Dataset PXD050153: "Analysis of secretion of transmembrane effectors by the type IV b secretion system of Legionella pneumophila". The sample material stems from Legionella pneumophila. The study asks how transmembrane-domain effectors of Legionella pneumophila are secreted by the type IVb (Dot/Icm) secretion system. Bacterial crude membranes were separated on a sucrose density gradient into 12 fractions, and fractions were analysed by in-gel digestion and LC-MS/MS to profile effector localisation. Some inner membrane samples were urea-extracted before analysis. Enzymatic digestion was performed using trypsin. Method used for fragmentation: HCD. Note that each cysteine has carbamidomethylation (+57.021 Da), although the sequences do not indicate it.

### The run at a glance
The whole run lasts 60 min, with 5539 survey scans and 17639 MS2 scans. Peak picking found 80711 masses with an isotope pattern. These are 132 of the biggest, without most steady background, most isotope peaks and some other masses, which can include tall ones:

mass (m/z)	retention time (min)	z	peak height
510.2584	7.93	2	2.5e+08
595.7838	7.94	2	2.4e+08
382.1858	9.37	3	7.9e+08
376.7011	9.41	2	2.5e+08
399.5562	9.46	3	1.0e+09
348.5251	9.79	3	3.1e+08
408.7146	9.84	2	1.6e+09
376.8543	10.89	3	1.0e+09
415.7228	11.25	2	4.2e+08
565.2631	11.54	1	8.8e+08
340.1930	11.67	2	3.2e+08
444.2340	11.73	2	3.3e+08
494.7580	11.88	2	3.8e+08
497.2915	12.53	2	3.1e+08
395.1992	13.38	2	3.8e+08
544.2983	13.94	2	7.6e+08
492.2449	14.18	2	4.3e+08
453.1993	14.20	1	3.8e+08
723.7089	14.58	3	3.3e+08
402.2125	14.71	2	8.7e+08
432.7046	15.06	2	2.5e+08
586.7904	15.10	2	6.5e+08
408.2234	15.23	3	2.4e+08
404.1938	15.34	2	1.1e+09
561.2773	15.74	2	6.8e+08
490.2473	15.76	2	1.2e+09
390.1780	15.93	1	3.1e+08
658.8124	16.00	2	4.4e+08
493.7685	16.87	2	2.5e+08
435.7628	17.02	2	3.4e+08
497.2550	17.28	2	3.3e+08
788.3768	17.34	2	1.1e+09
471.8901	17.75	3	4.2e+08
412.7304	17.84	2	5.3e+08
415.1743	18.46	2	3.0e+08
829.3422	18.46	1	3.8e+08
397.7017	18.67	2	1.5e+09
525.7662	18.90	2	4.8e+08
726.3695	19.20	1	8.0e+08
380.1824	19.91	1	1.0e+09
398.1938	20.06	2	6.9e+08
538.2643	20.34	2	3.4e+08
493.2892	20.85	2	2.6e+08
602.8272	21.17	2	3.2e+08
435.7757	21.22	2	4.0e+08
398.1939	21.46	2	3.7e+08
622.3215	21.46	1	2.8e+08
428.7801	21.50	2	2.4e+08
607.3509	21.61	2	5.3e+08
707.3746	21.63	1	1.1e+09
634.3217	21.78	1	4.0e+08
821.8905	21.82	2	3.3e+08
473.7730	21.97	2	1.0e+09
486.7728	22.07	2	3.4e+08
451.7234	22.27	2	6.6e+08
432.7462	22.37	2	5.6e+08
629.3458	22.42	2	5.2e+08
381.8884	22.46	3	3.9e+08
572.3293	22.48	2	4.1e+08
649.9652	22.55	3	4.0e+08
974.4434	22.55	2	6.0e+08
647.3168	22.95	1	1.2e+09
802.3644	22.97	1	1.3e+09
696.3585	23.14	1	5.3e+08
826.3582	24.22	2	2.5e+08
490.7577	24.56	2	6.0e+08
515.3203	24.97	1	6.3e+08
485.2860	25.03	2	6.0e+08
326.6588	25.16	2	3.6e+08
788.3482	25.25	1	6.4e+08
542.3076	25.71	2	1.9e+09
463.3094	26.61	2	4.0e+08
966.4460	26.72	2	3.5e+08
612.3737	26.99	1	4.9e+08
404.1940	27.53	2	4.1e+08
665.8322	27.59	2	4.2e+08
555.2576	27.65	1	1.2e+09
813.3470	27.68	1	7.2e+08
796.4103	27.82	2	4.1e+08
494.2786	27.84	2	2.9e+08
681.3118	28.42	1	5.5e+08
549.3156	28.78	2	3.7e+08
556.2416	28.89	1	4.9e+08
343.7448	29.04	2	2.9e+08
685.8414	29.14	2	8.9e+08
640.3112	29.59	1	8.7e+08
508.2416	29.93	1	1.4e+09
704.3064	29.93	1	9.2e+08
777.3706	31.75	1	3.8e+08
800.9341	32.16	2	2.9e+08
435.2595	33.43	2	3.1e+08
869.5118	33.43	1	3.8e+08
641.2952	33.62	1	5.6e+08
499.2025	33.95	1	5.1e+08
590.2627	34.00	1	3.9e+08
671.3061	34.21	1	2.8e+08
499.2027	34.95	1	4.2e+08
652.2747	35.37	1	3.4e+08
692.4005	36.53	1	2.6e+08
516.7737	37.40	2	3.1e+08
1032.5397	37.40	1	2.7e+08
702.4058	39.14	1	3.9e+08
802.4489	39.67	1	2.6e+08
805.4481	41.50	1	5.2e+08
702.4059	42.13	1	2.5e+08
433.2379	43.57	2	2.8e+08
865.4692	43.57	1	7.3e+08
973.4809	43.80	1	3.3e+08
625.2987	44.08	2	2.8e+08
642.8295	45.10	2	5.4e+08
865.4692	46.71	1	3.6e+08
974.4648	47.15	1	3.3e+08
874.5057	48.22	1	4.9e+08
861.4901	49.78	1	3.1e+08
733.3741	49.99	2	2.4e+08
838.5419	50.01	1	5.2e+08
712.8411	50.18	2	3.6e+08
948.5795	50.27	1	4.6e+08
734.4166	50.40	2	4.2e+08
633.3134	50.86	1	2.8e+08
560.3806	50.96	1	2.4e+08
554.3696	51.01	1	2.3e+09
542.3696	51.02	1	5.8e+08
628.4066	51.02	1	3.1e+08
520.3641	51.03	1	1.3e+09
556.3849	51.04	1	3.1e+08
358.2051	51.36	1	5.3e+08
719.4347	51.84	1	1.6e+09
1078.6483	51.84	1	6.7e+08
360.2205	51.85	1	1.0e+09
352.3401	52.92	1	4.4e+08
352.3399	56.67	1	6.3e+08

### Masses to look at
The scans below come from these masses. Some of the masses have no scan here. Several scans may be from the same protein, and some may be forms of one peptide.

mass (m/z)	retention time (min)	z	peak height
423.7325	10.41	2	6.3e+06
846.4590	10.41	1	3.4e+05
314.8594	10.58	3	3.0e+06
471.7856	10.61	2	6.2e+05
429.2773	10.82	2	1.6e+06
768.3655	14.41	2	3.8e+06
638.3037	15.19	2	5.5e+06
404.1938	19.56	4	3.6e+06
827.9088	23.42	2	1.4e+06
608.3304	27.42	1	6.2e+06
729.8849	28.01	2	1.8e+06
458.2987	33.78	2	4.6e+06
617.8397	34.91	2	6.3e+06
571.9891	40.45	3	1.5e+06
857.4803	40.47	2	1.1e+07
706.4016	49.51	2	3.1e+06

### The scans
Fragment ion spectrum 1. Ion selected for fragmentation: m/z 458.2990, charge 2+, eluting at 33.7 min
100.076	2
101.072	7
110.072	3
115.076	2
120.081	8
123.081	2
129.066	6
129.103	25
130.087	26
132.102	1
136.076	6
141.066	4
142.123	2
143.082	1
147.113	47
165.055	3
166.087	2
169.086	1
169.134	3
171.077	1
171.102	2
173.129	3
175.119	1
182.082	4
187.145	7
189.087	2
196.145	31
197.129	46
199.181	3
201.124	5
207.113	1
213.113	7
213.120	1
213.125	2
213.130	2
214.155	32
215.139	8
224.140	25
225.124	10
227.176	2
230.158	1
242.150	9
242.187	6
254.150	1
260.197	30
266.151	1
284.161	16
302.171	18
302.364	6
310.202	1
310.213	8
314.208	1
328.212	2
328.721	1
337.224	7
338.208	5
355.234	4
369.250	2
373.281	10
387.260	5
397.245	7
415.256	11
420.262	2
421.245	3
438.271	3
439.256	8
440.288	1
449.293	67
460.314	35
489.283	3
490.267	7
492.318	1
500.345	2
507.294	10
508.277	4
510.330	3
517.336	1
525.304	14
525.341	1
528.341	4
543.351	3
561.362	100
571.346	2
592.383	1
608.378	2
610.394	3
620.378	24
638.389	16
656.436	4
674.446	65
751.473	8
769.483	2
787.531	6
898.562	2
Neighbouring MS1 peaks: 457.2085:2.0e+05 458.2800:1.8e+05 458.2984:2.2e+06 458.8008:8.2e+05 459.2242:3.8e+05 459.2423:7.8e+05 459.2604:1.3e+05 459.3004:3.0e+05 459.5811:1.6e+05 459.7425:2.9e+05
Ions assigned: y5 561.362, prec-H2O++ 449.293, y6 674.446, y1 147.113, int(IT-H2O) 197.129, y4 460.314, a2 214.155, y2 260.197, y1-NH3 130.087, y1-H2O 129.103, b2-H2O 224.140, int(ITS) 302.171, b6-H2O 638.389, int(ITS-H2O) 284.161, b5-H2O 525.304, int(LITS) 415.256, b2-NH3 225.124, y3 373.281, b2 242.150, int(IT) 215.139, b7-H2O 751.473, b4-NH3 439.256, b3-H2O 337.224, a1 101.072, int(IT-CO) 187.145, y7 787.531, y2-H2O 242.187, b3-NH3 338.208, int(SL) 201.124, y6-H2O 656.436, b3 355.234, int(LI-CO) 199.181, y5-H2O 543.351, b4-H2O 438.271, int(SL-CO) 173.129, int(LI) 227.176, int(TS) 189.087, b7 769.483, int(SLL) 314.208, y6-H2O++ 328.721, int(TS-H2O) 171.077
Best hit: QLITSLLK (99%)

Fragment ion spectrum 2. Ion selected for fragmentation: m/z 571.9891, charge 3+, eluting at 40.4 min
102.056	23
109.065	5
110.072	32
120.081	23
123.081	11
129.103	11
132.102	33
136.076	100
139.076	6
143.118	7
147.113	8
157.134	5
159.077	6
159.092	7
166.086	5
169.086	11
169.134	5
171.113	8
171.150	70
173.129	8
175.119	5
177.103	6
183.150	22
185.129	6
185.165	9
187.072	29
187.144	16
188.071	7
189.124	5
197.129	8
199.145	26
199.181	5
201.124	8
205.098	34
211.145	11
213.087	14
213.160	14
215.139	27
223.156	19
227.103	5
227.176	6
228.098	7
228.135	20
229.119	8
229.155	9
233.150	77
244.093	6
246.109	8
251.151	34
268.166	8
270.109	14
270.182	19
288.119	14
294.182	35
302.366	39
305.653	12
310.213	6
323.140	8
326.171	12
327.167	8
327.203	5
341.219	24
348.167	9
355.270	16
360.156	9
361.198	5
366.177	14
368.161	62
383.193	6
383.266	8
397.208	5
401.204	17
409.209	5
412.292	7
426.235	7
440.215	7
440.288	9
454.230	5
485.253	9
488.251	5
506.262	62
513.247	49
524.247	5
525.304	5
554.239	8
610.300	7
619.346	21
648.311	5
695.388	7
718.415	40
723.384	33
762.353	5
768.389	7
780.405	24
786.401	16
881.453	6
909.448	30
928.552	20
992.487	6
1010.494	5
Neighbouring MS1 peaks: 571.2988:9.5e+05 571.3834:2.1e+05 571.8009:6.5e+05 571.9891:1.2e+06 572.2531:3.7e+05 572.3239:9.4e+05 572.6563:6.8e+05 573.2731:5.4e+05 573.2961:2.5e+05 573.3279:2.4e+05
Ions assigned: a2 171.150, y4 506.262, y6 718.415, y2 294.182, b2 199.145, F immonium 120.081, E immonium 102.056, y5 619.346, y8 928.552, b8 786.401, int(LPD) 326.171, y1-H2O 129.103, int(PDF) 360.156, y1 147.113, b3-H2O 268.166, int(SGT) 246.109, b5-H2O 426.235, b8-H2O 768.389, int(SGT-H2O) 228.098, int(VENP) 440.215, int(PIV) 310.213, y3 409.209, b6-H2O 525.304, y4-H2O 488.251, int(ENPI) 454.230
Best hit: VVSGTVENPIVLPDFK (99%)

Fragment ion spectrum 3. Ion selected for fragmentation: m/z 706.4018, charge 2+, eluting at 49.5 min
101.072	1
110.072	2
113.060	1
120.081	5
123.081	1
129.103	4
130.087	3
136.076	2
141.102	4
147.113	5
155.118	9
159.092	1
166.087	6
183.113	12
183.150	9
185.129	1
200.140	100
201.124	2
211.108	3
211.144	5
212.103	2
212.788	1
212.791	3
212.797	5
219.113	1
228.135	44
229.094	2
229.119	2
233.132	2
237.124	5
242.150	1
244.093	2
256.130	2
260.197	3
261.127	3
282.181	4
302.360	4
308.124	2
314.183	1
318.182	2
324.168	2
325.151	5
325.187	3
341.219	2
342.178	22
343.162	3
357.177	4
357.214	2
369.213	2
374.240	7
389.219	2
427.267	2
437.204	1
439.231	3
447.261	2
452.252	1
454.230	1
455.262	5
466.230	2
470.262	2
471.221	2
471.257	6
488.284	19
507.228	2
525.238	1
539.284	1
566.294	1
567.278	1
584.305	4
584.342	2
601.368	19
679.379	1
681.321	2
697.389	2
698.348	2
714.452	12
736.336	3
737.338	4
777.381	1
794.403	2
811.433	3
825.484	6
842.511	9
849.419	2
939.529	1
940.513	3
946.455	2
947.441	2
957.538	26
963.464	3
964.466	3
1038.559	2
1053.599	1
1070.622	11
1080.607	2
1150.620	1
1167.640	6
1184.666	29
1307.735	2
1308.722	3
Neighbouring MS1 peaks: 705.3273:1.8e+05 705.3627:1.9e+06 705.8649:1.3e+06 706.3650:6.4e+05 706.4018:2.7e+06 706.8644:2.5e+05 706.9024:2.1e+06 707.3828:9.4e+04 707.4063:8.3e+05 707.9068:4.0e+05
Ions assigned: a2 200.140, b2 228.135, y10 1184.666, y8 957.538, b3 342.178, y4 488.284, y5 601.368, y6 714.452, y9 1070.622, y7 842.511, y3 374.240, y7-NH3 825.484, y10-NH3 1167.640, y4-NH3 471.257, y1 147.113, b4 455.262, b3-NH3 325.151, int(LDQ) 357.177, y1-H2O 129.103, b2-NH3 211.108, b7 811.433, int(NLD) 343.162, y2 260.197, y8-NH3 940.513, y1-NH3 130.087, int(INL) 341.219, b6 698.348, int(NLDQ) 471.221, int(LD-CO) 201.124, b6-NH3 681.321, int(DQ) 244.093, b3-H2O 324.168, y5-NH3 584.342, int(LDQL) 470.262, prec-H2O++ 697.389, b7-NH3 794.403, int(NN) 229.094, a4 427.267, y3-NH3 357.214, b9 1038.559, int(LD) 229.119, y8-H2O 939.529, Q immonium 101.072, int(QL) 242.150, a3 314.183, y9-NH3 1053.599
Best hit: NINLDQLLNNLK (99%)

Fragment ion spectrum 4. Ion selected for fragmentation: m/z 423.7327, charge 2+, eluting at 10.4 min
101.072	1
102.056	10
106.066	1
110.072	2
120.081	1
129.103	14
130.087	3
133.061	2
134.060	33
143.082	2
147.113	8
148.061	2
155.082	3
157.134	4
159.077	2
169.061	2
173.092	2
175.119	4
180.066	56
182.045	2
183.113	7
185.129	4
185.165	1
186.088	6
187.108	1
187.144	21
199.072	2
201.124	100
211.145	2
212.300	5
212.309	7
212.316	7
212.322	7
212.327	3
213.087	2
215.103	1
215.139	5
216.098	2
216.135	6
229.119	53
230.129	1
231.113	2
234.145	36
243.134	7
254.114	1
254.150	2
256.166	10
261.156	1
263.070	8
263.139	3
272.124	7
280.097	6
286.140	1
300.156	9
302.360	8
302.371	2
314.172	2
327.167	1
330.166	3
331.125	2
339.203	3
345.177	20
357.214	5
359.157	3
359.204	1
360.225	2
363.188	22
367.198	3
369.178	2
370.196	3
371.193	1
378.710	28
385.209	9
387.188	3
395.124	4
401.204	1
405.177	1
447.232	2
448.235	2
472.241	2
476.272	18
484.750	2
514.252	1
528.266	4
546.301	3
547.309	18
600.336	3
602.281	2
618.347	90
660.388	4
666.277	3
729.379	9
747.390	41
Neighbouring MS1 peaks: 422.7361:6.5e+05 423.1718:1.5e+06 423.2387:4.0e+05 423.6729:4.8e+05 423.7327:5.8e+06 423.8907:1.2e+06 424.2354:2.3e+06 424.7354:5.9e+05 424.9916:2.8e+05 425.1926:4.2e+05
Ions assigned: a2 201.124, y6 618.347, b2 229.119, y7 747.390, y2 234.145, y3 363.188, y3-H2O 345.177, y5 547.309, y4 476.272, y1-H2O 129.103, E immonium 102.056, int(AAI) 256.166, b3 300.156, y7-H2O 729.379, int(EAAI) 385.209, y1 147.113, int(EAA) 272.124, int(IE) 243.134, y2-H2O 216.135, int(IE-CO) 215.139, int(AI-CO) 157.134, int(AI) 185.129, y6-H2O 600.336, int(IES) 330.166, y1-NH3 130.087, int(AA) 143.082, int(AIE) 314.172, b4 371.193, int(EAA-H2O) 254.114, int(AIES) 401.204, y4-NH3++ 230.129
Best hit: VEAAIESK (99%)

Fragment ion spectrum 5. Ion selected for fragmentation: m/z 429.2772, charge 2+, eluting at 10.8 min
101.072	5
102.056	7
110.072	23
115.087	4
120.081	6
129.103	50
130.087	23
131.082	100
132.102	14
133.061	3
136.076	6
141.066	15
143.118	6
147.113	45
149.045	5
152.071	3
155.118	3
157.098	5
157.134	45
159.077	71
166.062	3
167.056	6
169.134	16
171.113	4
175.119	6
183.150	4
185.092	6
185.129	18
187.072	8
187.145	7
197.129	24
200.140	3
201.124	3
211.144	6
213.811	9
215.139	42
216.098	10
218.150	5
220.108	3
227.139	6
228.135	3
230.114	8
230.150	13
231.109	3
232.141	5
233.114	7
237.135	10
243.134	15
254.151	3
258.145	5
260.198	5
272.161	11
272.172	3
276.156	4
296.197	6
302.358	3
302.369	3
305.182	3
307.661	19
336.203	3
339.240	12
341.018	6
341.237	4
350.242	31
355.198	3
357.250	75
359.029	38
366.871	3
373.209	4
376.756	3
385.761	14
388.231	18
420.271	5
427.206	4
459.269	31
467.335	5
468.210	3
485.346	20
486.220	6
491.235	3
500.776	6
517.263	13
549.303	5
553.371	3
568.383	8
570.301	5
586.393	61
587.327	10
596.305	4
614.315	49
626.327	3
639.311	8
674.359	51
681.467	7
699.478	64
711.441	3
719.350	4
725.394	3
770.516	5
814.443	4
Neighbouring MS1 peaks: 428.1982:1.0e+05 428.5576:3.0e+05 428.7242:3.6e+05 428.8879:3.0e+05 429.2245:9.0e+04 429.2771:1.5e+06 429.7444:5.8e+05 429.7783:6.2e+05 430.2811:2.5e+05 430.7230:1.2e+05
Ions assigned: a2 131.082, y3 357.250, b2 159.077, y6 699.478, y5 586.393, y1-H2O 129.103, y1 147.113, int(AL-CO) 157.134, int(LT) 215.139, y6++ 350.242, int(LT-H2O) 197.129, y1-NH3 130.087, y4 485.346, int(AL) 185.129, b2-H2O 141.066, y7++ 385.761, int(TK) 230.150, y3-H2O 339.240, b3 272.161, y5-H2O 568.383, y6-H2O 681.467, int(LT-CO) 187.145, int(PL) 211.144, y7 770.516, prec-H2O++ 420.271, y2 260.198, y4-H2O 467.335, b4 373.209, y6-H2O++ 341.237, int(PL-CO) 183.150, b4-H2O 355.198, b3-H2O 254.151, y7-H2O++ 376.756, b7 711.441
Best hit: SALTKPLK (99%)

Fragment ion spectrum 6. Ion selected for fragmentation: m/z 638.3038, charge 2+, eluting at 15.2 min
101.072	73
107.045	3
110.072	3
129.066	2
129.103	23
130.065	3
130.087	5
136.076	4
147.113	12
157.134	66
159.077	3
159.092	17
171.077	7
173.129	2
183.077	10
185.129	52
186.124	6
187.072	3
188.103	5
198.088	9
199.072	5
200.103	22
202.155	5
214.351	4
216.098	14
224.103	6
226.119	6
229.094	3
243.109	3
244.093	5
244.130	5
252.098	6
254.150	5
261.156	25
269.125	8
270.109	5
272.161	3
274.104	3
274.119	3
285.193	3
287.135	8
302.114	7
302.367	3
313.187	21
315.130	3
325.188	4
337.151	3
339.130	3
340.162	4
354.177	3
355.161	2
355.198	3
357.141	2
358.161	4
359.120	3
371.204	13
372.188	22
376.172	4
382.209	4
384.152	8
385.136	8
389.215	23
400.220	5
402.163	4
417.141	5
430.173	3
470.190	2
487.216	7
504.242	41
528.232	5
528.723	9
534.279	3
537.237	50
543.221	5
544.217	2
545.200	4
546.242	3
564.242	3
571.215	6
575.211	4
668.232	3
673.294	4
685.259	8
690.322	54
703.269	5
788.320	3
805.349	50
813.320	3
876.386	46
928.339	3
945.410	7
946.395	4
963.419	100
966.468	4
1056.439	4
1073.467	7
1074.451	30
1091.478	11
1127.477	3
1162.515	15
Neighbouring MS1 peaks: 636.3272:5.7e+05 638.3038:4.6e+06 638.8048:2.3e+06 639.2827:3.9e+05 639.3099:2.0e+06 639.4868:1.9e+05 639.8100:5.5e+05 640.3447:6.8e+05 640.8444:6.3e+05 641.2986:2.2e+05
Ions assigned: y8 963.419, Q immonium 101.072, a2 157.134, y5 690.322, b2 185.129, y6 805.349, y9-H2O++ 537.237, y7 876.386, y4 504.242, y9-NH3 1074.451, y2 261.156, y1-H2O 129.103, y3 389.215, int(AQ) 200.103, y3-NH3 372.188, b3 313.187, W immonium 159.092, y10 1162.515, int(QS) 216.098, y3-H2O 371.204, y1 147.113, y9 1091.478, int(QS-H2O) 198.088, int(AQS) 287.135, int(AQS-H2O) 269.125, y4-NH3 487.216, int(DW) 302.114, y8-H2O 945.410, y9-H2O 1073.467, y1-NH3 130.087, y2-NH3 244.130, b4 400.220, int(DQ) 244.093, int(DWD) 417.141, int(QS-CO) 188.103, b4-H2O 382.209, y8-NH3 946.395, y5-NH3 673.294, int(QSAD) 402.163, int(DWDQ) 545.200, int(WDQ) 430.173, int(DW-CO) 274.119, y6-NH3 788.320, y9++ 546.242, int(SA) 159.077, int(AD) 187.072, a3 285.193, int(QN) 243.109, int(SAD) 274.104, y5-NH3++ 337.151, int(WDQN) 544.217
Best hit: LAQSADWDQNK (99%)

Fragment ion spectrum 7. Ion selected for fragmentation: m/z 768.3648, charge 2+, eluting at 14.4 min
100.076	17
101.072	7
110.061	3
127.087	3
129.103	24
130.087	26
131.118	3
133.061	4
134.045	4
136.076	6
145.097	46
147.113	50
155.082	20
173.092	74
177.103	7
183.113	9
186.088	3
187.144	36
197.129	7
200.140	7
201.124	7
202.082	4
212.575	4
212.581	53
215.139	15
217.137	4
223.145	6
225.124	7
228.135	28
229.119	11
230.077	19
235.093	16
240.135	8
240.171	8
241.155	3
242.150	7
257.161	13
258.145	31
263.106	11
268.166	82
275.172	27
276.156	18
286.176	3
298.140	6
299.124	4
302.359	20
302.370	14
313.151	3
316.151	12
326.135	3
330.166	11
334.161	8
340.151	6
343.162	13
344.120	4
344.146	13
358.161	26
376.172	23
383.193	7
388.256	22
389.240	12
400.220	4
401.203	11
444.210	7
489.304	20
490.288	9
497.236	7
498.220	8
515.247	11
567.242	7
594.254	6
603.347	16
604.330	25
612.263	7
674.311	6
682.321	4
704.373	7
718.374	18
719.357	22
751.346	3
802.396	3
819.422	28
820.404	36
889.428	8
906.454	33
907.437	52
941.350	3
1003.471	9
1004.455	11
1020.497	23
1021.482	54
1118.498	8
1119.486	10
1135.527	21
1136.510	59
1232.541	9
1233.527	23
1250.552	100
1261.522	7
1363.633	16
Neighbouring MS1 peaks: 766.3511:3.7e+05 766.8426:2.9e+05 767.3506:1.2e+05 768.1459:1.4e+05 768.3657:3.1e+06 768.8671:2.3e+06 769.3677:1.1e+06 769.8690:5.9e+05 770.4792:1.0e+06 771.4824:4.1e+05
Ions assigned: y11 1250.552, b3-H2O 268.166, b2 173.092, y10 1136.510, y9 1021.482, y8 907.437, y1 147.113, a2 145.097, y7 820.404, int(TL-CO) 187.144, y2-NH3 258.145, int(LN) 228.135, y2 275.172, y1-NH3 130.087, y5 604.330, y1-H2O 129.103, y11-NH3 1233.527, y3 388.256, y6 719.357, y4 489.304, b2-H2O 155.082, int(ND) 230.077, y12 1363.633, int(TL) 215.139, y2-H2O 257.161, int(LND) 343.162, y9-NH3 1004.455, int(N[Deamidated]TL) 330.166, b5 515.247, y10-NH3 1119.486, y9-H2O 1003.471, y11-H2O 1232.541, b5-NH3 498.220, y10-H2O 1118.498, y8-H2O 889.428, int(LN-CO) 200.140, int(TLND) 444.210, int(LQ) 242.150, int(TL-H2O) 197.129, b5-H2O 497.236, b4-NH3 383.193, b6-NH3 612.263, Q immonium 101.072, int(NS) 202.082, b4 400.220, y12++ 682.321, int(NDN) 344.120, y7-H2O 802.396, b3 286.176
Best hit: ATLNDNSTDN[Deamidated]TLQK (80%) / ATLNDNSTDNTLQ[Deamidated]K (10%)
The site of the modification is ambiguous.

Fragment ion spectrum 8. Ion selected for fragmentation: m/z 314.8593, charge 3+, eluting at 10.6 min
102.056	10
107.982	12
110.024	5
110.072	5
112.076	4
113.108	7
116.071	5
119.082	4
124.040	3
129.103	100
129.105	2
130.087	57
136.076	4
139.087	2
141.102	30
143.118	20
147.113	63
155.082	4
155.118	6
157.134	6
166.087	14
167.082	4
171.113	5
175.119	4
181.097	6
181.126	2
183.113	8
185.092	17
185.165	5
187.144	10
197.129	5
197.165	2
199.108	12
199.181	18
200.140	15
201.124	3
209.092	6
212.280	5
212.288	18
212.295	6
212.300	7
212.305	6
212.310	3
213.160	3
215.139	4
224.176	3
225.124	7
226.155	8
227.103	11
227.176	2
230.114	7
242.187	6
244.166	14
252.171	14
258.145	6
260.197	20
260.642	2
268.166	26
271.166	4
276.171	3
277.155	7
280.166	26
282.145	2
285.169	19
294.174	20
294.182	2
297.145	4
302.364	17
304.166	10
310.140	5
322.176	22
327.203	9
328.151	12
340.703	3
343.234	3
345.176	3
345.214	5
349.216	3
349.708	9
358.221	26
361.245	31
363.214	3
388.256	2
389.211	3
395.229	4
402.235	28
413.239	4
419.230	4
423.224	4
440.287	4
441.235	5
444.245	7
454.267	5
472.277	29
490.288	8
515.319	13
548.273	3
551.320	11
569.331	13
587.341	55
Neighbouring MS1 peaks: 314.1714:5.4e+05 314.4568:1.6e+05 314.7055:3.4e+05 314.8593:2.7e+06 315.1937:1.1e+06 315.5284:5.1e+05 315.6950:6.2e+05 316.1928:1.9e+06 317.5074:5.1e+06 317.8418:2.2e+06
Ions assigned: y1-H2O 129.103, y1 147.113, y1-NH3 130.087, y5 587.341, y3 361.245, y4-H2O 472.277, y6++ 358.221, y2 260.197, y5++ 294.174, y5-H2O++ 285.169, a2 200.140, y5-H2O 569.331, int(PET) 328.151, E immonium 102.056, y6-NH3++ 349.708, y4 490.288, y2-H2O 242.187, int(PETI) 441.235, int(PET-H2O) 310.140, y3-H2O 343.234, y6-H2O++ 349.216, y3++ 181.126
Best hit: NIKPETIK (99%)

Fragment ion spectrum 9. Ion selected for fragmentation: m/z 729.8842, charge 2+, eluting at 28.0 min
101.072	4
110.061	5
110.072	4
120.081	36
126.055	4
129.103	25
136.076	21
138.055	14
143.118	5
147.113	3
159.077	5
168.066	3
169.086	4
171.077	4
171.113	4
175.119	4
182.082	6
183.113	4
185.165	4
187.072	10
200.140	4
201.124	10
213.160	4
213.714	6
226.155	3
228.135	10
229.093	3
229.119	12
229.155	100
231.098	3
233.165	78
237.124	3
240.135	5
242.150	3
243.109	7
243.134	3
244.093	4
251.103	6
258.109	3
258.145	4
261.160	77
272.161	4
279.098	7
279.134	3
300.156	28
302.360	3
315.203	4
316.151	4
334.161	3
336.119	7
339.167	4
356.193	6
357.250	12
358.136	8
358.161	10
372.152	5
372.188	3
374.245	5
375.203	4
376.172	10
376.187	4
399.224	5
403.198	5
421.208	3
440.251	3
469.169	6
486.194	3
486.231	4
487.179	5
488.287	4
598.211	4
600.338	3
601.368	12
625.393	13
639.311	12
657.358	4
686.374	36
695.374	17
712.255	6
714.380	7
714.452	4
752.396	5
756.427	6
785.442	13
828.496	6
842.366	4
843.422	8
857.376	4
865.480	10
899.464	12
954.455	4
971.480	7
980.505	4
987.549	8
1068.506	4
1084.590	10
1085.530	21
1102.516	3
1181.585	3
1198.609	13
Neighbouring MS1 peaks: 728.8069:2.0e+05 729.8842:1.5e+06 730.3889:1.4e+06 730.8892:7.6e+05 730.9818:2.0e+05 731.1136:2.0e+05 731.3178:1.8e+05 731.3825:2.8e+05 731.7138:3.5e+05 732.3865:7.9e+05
Ions assigned: y2 229.155, a2 233.165, b2 261.160, F immonium 120.081, y9 1085.530, y10 1198.609, y3 357.250, int(IN) 228.135, y7 843.422, int(ENN) 358.136, int(NQ) 243.109, y6 714.380, y8 971.480, int(INQ) 356.193, b3 374.245, int(NQE) 372.152, int(EK-H2O) 240.135, int(ENNE) 487.179, int(EK) 258.145, y9-NH3 1068.506, int(EN) 244.093, int(IN-CO) 200.140, y8-NH3 954.455, Q immonium 101.072, b4 488.287, int(NNEK) 486.231, int(FIN) 375.203, b9 1102.516, int(NN) 229.093, int(QE) 258.109, int(NEK) 372.188, int(NQEN) 486.194, int(KP) 226.155, y5 600.338, y10-NH3 1181.585
Best hit: LFINQENNEKPL (99%)

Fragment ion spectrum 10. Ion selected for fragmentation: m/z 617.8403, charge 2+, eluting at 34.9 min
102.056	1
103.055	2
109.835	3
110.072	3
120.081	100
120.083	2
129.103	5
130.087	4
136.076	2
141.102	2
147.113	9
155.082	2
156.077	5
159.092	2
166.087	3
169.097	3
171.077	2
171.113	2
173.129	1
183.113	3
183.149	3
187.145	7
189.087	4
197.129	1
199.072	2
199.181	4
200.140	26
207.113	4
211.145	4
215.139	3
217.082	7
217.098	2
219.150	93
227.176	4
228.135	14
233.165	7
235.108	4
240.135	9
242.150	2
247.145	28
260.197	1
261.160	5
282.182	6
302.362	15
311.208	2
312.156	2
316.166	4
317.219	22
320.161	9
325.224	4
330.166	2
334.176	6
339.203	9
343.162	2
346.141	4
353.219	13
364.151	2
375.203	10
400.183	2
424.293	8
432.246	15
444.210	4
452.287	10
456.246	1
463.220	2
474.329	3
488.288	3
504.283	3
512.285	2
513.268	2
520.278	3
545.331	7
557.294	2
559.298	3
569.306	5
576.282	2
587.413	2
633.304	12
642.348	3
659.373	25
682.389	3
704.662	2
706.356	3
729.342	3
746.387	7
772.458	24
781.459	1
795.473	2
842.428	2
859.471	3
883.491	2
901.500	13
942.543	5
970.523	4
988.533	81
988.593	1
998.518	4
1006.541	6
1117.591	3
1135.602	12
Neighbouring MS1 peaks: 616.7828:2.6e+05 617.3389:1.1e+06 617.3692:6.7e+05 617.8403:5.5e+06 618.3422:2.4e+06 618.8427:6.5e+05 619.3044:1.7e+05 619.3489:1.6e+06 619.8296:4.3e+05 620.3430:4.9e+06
Ions assigned: F immonium 120.081, a2 219.150, y9 988.533, b2 247.145, int(IN-CO) 200.140, y6 659.373, y7 772.458, y3 317.219, y4 432.246, int(IN) 228.135, y8 901.500, y10 1135.602, y1 147.113, int(SE) 217.082, y5 545.331, b3 334.176, y1-H2O 129.103, int(SEIN) 444.210, int(FS) 235.108, int(SE-CO) 189.087, y9-H2O 970.523, y1-NH3 130.087, b3-H2O 316.166, int(FS-CO) 207.113, int(FSE-H2O) 346.141, y10-H2O++ 559.298, y6-NH3 642.348, y10-H2O 1117.591, int(FS-H2O) 217.098, int(GL) 171.113, int(SE-H2O) 199.072, int(SEI) 330.166, int(NIDG) 400.183, int(FSE) 364.151, int(NID) 343.162, y8-H2O 883.491, b4 463.220, int(SEI-H2O) 312.156, E immonium 102.056, y2 260.197, int(INID) 456.246
Best hit: VFSEINIDGLK (99%)

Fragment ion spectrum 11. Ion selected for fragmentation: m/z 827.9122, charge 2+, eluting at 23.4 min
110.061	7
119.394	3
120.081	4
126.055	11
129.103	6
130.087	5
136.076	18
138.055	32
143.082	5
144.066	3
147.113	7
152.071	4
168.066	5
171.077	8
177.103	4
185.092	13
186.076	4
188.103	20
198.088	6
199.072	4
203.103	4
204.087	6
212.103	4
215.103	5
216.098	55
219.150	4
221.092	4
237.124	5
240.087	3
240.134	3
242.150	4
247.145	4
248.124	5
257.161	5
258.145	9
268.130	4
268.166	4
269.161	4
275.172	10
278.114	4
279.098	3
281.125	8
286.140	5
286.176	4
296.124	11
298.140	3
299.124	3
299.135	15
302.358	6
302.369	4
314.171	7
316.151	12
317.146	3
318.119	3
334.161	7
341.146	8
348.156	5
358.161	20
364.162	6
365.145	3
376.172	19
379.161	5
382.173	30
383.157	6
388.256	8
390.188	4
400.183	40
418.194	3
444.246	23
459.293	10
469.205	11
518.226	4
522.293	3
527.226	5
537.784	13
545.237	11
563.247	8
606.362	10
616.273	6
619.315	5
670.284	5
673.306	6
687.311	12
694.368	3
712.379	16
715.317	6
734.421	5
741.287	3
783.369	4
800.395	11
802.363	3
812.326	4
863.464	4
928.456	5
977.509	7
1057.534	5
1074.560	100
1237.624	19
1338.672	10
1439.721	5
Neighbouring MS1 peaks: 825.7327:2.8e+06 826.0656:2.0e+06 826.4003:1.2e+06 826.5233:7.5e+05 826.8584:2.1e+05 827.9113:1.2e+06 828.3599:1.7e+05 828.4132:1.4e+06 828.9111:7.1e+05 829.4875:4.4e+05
Ions assigned: y9 1074.560, b2 216.098, b4-H2O 400.183, a2 188.103, y10 1237.624, Y immonium 136.076, b3-H2O 299.135, int(TT-H2O) 185.092, y9++ 537.784, int(PNEQFA) 687.311, int(PNEQ) 469.205, y11 1338.672, y5 606.362, y2 275.172, y4 459.293, y2-NH3 258.145, int(PNE) 341.146, b5-H2O 563.247, y3 388.256, y1 147.113, y8 977.509, y1-H2O 129.103, int(PNEQF) 616.273, b2-H2O 198.088, y1-NH3 130.087, y10++ 619.315, y2-H2O 257.161, y12 1439.721, y9-NH3 1057.534, y6 734.421, b2-NH3 199.072, F immonium 120.081, int(PN) 212.103, int(IQ) 242.150, int(TT) 203.103, y7 863.464, b4 418.194, b3 317.146
Best hit: NTTTYPNEQFAIQK (99%)

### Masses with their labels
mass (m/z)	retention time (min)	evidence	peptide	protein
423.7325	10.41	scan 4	VEAAIESK	rpsS
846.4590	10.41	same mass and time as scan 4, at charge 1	VEAAIESK	rpsS
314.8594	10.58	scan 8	NIKPETIK	AsmA domain-containing protein (Q5ZX33)
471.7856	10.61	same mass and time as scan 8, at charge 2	NIKPETIK	AsmA domain-containing protein (Q5ZX33)
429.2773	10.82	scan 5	SALTKPLK	AsmA domain-containing protein (Q5ZX33)
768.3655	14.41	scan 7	ATLNDNSTDN[Deamidated]TLQK (site uncertain)	AsmA domain-containing protein (Q5ZX33)
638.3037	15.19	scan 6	LAQSADWDQNK	AsmA domain-containing protein (Q5ZX33)
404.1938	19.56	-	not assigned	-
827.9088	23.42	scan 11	NTTTYPNEQFAIQK	AsmA domain-containing protein (Q5ZX33)
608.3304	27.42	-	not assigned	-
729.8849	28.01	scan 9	LFINQENNEKPL	AsmA domain-containing protein (Q5ZX33)
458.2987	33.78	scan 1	QLITSLLK	AsmA domain-containing protein (Q5ZX33)
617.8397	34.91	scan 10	VFSEINIDGLK	AsmA domain-containing protein (Q5ZX33)
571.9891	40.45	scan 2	VVSGTVENPIVLPDFK	AsmA domain-containing protein (Q5ZX33)
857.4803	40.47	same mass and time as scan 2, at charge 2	VVSGTVENPIVLPDFK	AsmA domain-containing protein (Q5ZX33)
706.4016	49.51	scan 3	NINLDQLLNNLK	AsmA domain-containing protein (Q5ZX33)

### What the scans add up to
- Scans 1, 2, 3, 5, 6, 7, 8, 9, 10 and 11: 10 peptides of AsmA domain-containing protein (lpg0900, Q5ZX33). These scans cover residues 37-44, 113-135, 145-158, 310-317, 358-369, 386-396, 451-464, 476-491 and 504-511 of its 522 residues.